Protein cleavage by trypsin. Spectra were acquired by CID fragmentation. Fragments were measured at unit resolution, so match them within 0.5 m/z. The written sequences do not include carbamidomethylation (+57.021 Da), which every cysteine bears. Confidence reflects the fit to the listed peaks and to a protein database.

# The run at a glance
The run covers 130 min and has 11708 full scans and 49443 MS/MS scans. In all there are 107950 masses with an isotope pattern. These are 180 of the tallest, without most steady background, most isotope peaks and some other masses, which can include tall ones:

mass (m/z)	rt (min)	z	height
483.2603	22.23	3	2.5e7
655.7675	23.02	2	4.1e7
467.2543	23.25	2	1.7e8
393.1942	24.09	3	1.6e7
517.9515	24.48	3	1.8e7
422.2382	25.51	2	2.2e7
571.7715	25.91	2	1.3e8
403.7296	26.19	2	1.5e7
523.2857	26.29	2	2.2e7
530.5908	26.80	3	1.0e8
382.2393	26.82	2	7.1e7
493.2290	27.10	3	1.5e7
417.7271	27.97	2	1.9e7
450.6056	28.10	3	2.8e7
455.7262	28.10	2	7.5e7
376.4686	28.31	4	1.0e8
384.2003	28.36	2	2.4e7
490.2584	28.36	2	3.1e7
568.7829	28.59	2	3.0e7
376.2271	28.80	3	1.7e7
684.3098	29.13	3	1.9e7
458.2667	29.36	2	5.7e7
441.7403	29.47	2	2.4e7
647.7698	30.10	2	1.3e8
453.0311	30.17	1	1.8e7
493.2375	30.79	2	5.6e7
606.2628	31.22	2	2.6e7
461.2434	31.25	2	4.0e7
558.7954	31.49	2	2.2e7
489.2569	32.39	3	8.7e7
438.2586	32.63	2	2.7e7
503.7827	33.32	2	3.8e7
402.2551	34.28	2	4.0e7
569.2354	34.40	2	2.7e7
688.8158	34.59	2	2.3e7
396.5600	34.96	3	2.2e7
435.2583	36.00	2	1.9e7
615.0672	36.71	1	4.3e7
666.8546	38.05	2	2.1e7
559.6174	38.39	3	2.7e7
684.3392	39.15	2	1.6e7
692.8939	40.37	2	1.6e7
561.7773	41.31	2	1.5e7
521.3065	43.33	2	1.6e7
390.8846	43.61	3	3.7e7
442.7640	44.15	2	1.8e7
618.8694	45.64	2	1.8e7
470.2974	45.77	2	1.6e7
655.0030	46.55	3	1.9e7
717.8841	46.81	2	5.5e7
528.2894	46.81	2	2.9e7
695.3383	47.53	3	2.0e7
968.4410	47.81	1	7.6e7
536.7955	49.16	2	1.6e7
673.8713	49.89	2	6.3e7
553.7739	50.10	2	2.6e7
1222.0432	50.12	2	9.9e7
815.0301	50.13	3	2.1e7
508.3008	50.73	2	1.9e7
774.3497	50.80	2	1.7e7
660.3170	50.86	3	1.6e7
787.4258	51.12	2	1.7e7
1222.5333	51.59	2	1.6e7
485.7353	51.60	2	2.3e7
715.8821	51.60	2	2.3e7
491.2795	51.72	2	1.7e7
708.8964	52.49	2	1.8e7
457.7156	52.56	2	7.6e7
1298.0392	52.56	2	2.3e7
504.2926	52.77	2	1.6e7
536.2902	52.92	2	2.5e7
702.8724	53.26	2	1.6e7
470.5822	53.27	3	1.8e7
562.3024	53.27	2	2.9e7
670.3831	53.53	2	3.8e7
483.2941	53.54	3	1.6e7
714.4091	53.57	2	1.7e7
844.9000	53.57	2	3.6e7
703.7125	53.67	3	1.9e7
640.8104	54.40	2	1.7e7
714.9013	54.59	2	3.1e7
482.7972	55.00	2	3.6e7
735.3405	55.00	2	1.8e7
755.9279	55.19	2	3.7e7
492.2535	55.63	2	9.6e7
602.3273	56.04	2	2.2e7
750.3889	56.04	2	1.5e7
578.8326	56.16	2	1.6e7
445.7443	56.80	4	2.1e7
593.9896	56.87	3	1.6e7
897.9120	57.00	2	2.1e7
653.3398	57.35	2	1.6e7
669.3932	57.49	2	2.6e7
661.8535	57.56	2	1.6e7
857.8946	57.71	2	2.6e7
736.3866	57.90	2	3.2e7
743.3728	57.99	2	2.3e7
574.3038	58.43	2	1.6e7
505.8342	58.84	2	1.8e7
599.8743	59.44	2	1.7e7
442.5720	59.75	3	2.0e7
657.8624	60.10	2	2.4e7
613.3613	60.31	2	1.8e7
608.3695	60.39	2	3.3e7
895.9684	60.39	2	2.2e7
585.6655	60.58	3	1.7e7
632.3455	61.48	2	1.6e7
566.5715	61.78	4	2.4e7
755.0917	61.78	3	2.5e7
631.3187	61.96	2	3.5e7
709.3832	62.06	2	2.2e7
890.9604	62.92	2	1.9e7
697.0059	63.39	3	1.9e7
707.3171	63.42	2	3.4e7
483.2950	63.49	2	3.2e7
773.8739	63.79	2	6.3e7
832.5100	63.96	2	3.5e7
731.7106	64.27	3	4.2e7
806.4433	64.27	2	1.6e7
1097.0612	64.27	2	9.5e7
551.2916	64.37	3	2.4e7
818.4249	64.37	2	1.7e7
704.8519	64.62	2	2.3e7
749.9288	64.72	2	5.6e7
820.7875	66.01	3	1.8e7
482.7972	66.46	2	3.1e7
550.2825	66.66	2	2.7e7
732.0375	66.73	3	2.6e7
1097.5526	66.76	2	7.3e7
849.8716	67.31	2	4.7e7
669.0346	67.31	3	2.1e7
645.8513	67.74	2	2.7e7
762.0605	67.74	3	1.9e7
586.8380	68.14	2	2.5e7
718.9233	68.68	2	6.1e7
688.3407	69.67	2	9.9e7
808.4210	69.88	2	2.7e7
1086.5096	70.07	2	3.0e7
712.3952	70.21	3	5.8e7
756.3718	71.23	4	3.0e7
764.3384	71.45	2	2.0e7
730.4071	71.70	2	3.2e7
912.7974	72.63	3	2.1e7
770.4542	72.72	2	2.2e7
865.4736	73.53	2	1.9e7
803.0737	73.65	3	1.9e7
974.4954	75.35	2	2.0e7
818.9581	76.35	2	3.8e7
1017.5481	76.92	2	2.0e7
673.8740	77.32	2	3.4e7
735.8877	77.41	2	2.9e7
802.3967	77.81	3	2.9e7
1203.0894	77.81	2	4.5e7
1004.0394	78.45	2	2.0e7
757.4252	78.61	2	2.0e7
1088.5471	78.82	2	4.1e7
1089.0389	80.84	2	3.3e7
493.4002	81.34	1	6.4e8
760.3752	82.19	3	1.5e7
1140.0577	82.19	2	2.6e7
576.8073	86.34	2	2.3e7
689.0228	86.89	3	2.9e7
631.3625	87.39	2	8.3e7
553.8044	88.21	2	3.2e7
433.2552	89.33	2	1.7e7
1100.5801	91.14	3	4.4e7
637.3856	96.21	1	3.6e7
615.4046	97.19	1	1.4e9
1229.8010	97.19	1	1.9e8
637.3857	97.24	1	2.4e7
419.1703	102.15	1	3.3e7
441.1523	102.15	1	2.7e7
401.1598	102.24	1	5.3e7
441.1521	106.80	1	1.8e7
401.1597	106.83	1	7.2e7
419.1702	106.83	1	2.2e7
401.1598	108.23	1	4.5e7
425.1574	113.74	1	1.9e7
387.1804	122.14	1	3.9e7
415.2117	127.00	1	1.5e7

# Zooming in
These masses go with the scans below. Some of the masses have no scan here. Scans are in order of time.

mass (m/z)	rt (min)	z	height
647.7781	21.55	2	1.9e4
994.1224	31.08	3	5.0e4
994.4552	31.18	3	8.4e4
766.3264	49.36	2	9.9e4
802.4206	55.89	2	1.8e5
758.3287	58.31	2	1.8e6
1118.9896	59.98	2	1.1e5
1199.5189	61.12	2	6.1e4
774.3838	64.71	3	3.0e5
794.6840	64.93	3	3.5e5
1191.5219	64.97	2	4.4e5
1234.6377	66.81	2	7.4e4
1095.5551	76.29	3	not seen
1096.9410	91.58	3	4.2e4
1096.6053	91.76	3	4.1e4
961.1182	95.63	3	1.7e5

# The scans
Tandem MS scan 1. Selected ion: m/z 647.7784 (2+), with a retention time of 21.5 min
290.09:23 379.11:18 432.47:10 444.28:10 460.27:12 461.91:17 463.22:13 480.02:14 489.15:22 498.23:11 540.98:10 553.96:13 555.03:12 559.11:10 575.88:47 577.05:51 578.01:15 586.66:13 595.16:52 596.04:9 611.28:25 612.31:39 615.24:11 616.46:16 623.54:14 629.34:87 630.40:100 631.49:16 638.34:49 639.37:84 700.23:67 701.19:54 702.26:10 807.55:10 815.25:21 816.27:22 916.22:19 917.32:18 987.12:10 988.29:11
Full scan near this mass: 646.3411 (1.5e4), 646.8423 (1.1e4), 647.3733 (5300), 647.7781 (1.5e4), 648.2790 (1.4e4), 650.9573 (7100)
Best hit: GSYATDPNGPCR (99%)
Fragment assignments:
y4: 489.15
y6: 700.23
y7: 815.25
y8: 916.22
y10(2+): 575.88
b4: 379.11
b5: 480.02
b6: 595.16
b3-H2O: 290.09
b6-H2O: 577.05
p-H2O(2+): 638.34
b6-H2O iso1: 578.01
b6 iso1: 596.04

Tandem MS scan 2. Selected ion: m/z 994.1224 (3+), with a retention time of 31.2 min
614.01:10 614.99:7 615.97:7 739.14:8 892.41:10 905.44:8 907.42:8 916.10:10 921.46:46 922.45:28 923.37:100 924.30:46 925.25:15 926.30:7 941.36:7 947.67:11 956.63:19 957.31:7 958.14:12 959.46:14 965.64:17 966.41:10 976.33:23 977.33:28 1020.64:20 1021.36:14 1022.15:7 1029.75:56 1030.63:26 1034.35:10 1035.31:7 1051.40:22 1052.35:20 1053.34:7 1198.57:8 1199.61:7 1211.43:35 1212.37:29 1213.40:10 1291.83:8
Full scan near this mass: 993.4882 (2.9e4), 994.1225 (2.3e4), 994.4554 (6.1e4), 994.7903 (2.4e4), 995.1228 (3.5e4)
Best hit: SVDVSQEDKPISEQSNSVQPSSSDSSEK (60%)
Fragment assignments:
y7: 739.14
y9: 923.37
y10: 1051.40
b11: 1198.57
b17(2+): 916.10
b18(2+): 965.64
b19(2+): 1029.75
y9-H2O: 905.44
y10-NH3: 1034.35
b18-H2O(2+): 956.63
b19-H2O(2+): 1020.64
y9 iso1: 924.30
y10-NH3 iso1: 1035.31
b11 iso1: 1199.61

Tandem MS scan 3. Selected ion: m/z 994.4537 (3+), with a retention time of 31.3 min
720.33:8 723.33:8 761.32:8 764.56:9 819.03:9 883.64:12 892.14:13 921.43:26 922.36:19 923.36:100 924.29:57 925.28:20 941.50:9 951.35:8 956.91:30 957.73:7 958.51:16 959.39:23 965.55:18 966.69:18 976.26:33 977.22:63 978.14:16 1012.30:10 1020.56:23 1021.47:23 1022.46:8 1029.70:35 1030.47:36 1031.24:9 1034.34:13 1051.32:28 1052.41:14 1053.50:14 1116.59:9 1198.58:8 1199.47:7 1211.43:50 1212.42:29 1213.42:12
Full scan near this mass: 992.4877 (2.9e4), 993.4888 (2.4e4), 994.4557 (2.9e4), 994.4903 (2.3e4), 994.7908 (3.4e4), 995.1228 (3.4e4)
Best hit: SVDVSQEDKPISEQSNSVQPSSSDSSEK isolated at M+1 (40%); DPVYFESLLM[+15.9949]IDEFNMVDETNSQTK (10%); SVDVSQEDKPISEQSN[+0.9840]SVQPSSSDSSEK (5%); SVDVSQEDKPISEQSNSVQ[+0.9840]PSSSDSSEK (5%)
Fragment assignments (first sequence):
y9: 923.36
y10: 1051.32
y17(2+): 892.14
b11: 1198.58
b19(2+): 1029.70
y10-NH3: 1034.34
b19-H2O(2+): 1020.56
y9 iso1: 924.29
y10 iso1: 1052.41

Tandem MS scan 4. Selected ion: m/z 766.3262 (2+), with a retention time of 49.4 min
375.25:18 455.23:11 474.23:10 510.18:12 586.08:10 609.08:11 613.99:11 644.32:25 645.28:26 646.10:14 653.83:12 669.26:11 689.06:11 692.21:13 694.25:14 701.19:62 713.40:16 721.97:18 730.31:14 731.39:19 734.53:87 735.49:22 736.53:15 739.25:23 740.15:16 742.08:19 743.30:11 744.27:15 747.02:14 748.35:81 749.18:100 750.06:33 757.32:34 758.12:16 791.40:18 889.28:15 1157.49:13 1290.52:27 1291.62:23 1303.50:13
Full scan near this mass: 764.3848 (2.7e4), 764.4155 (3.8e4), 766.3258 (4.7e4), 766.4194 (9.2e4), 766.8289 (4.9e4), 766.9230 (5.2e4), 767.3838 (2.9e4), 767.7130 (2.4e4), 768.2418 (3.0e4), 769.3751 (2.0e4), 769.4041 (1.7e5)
Best hit: MPLEDSYWESM[+15.9949]K (90%)
Fragment assignments:
y4: 510.18
y10: 1303.50
y11(2+): 701.19
b5: 586.08
p-H2O(2+): 757.32

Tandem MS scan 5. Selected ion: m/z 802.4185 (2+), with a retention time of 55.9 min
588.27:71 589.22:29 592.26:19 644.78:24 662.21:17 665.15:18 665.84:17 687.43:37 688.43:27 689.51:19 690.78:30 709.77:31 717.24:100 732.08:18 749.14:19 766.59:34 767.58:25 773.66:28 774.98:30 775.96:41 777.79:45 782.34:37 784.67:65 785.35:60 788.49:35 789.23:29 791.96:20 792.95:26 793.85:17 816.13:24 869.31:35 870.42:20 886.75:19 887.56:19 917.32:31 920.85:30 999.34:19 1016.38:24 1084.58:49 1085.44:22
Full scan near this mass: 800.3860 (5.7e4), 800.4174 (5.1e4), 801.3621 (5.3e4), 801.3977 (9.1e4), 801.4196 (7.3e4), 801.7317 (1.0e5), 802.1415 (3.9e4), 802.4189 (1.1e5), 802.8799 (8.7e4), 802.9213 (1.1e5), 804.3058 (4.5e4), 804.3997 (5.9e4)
Best hit: NLQFALTVEPENTK (90%)
Fragment assignments:
y5: 588.27
y6: 717.24
y7: 816.13
y8: 917.32
b6: 687.43
b7: 788.49
b9: 1016.38
b9-NH3: 999.34
y5 iso1: 589.22

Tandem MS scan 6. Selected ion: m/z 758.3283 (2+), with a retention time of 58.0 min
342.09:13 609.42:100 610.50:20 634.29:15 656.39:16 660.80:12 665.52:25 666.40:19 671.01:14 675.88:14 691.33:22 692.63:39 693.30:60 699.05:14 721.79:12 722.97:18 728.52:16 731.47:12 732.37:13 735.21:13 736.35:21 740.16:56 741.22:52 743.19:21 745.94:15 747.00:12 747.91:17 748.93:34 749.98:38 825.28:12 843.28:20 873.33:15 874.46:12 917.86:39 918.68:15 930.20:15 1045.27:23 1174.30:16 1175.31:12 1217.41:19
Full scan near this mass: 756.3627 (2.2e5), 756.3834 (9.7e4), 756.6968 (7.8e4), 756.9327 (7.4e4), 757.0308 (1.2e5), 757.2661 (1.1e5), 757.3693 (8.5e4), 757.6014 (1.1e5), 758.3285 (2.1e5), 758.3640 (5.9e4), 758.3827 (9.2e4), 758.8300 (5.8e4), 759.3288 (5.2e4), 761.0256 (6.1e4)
Best hit: MPLEDSYWESMK (90%)
Fragment assignments:
y6: 843.28
y7: 930.20
y8: 1045.27
y9: 1174.30
y11(2+): 693.30
b3: 342.09
y6-H2O: 825.28
p-H2O(2+): 748.93
y9 iso1: 1175.31

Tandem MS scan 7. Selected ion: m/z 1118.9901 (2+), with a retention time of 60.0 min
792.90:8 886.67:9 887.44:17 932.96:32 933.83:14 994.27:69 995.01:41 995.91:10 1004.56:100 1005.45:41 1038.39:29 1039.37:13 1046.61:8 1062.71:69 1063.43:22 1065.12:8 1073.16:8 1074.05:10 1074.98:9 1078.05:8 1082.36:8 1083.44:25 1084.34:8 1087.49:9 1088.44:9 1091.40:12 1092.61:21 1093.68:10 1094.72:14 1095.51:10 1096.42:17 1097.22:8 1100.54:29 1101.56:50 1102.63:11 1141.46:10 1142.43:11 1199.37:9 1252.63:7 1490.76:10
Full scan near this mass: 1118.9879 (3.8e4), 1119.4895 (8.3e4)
Best hit: DNPGLDDEEDVSEQELGTFK (60%)
Fragment assignments:
y9: 1038.39
y11: 1252.63
y18(2+): 1004.56
b10: 1100.54
b11: 1199.37
b10-H2O: 1082.36
b10-NH3: 1083.44
y9 iso1: 1039.37
b10-NH3 iso1: 1084.34

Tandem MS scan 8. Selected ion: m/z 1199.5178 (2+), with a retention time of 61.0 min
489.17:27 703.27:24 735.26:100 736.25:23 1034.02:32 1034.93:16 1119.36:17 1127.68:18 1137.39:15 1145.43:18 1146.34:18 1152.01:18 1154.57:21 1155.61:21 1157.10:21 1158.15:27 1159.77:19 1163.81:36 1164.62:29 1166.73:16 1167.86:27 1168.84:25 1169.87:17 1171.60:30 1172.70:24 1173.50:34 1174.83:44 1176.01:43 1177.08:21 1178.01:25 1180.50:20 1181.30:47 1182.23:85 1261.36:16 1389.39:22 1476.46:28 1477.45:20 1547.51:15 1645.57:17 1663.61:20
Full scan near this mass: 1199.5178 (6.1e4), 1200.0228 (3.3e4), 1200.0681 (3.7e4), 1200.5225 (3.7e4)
Best hit: M[+15.9949]VYDYYASGAEDQWTLAENR (90%)
Fragment assignments:
y4: 489.17
y6: 703.27
y10: 1261.36
y12: 1389.39
y13: 1476.46
y14: 1547.51
b10: 1137.39
b10-H2O: 1119.36
y13 iso1: 1477.45

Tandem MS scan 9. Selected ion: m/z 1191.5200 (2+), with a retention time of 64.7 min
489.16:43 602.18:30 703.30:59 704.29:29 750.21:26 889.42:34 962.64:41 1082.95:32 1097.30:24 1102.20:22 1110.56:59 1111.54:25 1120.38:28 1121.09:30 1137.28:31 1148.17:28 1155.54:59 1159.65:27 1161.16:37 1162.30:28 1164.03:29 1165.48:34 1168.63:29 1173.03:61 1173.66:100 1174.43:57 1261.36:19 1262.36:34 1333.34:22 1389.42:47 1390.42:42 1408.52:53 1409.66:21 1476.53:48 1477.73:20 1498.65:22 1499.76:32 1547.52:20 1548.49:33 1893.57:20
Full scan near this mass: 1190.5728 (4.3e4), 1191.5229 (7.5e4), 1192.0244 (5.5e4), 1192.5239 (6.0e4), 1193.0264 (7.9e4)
Best hit: M[+15.9949]VFDYYASGAEDQWTLAENR (85%)
Fragment assignments:
y4: 489.16
y5: 602.18
y6: 703.30
y7: 889.42
y10: 1261.36
y12: 1389.42
y13: 1476.53
y14: 1547.52
b10: 1121.09
b16: 1893.57
y6 iso1: 704.29
y12 iso1: 1390.42

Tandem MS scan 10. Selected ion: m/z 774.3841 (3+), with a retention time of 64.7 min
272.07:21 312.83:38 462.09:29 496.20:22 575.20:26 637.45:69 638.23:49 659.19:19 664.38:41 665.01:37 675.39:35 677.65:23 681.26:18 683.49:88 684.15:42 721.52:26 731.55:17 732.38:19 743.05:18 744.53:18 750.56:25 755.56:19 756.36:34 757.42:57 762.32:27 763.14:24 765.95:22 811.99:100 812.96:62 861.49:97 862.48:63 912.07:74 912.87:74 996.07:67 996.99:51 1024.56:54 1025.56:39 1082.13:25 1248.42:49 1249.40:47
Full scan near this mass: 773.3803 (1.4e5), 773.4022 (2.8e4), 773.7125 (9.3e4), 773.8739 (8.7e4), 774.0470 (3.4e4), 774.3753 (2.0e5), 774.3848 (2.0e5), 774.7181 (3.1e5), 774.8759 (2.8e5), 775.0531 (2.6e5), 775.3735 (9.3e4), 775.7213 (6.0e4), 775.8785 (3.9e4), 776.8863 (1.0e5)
Best hit: TGDGPATVCLSGFTAFDVPRPR (90%)
Fragment assignments:
y2: 272.07
y5(2+): 312.83
y12(2+): 675.39
y13(2+): 732.38
y14(2+): 811.99
y15(2+): 861.49
y16(2+): 912.07
y18(2+): 996.07
y18(3+): 664.38
y19(2+): 1024.56
y20(2+): 1082.13
b8-H2O: 681.26

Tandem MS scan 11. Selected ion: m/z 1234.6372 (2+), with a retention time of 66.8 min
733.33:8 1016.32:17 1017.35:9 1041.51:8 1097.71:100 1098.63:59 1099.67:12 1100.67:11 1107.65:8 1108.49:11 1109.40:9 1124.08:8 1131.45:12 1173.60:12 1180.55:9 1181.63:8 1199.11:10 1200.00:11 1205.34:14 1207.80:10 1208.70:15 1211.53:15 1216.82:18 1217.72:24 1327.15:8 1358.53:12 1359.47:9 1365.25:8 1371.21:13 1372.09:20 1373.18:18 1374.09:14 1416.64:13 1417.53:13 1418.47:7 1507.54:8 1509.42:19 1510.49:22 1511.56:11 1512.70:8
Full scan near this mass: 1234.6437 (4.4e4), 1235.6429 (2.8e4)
Best hit: MHLIDISNKPQWFLEVSPEGK (60%)
Fragment assignments:
y12: 1416.64
y10-H2O: 1173.60
b10-H2O: 1131.45
b19-H2O(2+): 1124.08
y12 iso1: 1417.53

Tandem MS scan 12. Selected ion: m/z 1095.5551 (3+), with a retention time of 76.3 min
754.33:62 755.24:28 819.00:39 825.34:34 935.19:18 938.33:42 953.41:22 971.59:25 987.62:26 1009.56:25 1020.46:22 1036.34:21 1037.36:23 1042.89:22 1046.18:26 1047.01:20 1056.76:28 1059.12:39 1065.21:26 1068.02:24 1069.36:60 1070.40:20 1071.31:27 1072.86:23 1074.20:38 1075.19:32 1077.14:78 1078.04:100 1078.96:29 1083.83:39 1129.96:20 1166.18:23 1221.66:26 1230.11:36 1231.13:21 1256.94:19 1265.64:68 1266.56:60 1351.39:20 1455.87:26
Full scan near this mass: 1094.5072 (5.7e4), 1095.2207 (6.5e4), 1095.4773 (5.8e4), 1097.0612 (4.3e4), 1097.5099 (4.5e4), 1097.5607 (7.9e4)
Best hit: AAIEEAVHGADMVFVTAGMGGGTGTGAAPVIAGVAK isolated at M+1 (60%)
Fragment assignments:
y8: 754.33
y9: 825.34
y11: 953.41
b25(2+): 1166.18
b27(2+): 1230.11
b28(2+): 1265.64
b32(2+): 1455.87
b23-H2O(2+): 1078.04
y8 iso1: 755.24

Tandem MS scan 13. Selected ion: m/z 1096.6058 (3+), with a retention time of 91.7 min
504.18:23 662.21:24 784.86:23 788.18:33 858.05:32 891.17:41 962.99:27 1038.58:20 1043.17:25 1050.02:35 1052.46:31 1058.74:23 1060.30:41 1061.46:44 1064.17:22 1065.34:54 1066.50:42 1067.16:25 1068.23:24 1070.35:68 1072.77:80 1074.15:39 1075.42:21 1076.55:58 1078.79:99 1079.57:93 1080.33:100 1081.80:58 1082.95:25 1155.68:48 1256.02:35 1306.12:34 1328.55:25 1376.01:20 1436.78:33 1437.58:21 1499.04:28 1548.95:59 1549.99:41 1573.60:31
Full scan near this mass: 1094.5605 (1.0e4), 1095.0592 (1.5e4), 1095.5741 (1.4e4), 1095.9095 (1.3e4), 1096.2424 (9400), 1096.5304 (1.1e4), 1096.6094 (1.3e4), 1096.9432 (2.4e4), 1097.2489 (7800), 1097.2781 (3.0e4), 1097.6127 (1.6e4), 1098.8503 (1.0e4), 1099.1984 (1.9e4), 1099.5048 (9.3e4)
Best hit: unassigned

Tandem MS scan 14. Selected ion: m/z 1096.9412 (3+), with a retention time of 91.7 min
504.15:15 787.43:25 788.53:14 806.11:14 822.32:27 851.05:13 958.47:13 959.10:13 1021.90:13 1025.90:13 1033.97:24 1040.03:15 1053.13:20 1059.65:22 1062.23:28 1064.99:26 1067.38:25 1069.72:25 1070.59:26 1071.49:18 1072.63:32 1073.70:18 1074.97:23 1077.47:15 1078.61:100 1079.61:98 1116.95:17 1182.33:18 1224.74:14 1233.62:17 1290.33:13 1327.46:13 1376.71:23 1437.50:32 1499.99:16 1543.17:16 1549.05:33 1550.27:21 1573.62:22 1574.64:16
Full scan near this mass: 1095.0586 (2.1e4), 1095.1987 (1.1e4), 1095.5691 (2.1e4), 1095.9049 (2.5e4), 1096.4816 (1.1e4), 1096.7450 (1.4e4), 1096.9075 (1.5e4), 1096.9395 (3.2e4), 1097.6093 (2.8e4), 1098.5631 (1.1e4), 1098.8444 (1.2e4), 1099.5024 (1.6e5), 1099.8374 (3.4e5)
Best hit: KALNYQVANIIASSIQPLQNLSVLNYVEGK isolated at M+1 (60%)
Fragment assignments:
y7: 822.32
y14: 1573.62
y14(2+): 787.43
b23(2+): 1233.62
b24(2+): 1290.33
b28(2+): 1543.17
b23-H2O(2+): 1224.74
y14 iso1: 1574.64

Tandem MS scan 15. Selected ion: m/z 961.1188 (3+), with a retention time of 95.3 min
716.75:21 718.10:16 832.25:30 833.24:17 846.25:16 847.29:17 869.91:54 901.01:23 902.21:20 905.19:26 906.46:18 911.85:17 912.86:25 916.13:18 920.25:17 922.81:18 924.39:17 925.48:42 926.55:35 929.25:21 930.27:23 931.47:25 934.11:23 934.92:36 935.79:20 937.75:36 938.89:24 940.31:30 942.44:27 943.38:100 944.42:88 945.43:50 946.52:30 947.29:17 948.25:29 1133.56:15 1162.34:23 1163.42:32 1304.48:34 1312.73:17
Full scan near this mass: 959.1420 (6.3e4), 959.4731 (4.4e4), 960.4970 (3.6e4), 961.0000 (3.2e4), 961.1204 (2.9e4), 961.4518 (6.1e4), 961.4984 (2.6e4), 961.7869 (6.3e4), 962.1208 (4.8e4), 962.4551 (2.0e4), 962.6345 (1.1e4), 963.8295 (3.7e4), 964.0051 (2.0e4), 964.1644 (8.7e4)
Best hit: GAEPSEFEESVAQALFDLENTNNELK (60%)
Fragment assignments:
y7: 832.25
y23(2+): 1312.73
b8: 847.29
b11: 1162.34
b14(2+): 716.75
y7 iso1: 833.24

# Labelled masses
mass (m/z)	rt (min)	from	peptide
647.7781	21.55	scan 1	GSYATDPNGPCR
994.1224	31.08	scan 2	SVDVSQEDKPISEQSNSVQPSSSDSSEK (uncertain)
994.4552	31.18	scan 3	SVDVSQEDKPISEQSNSVQPSSSDSSEK isolated at M+1 (only a guess)
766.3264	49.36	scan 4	MPLEDSYWESM[+15.9949]K
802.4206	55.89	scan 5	NLQFALTVEPENTK
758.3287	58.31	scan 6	MPLEDSYWESMK
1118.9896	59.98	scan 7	DNPGLDDEEDVSEQELGTFK (uncertain)
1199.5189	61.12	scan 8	M[+15.9949]VYDYYASGAEDQWTLAENR
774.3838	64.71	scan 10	TGDGPATVCLSGFTAFDVPRPR
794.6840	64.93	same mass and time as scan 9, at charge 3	M[+15.9949]VFDYYASGAEDQWTLAENR
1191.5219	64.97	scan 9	M[+15.9949]VFDYYASGAEDQWTLAENR
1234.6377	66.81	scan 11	MHLIDISNKPQWFLEVSPEGK (uncertain)
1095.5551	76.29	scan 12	AAIEEAVHGADMVFVTAGMGGGTGTGAAPVIAGVAK isolated at M+1 (uncertain)
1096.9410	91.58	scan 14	KALNYQVANIIASSIQPLQNLSVLNYVEGK isolated at M+1 (uncertain)
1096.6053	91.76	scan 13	not assigned
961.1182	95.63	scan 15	GAEPSEFEESVAQALFDLENTNNELK (uncertain)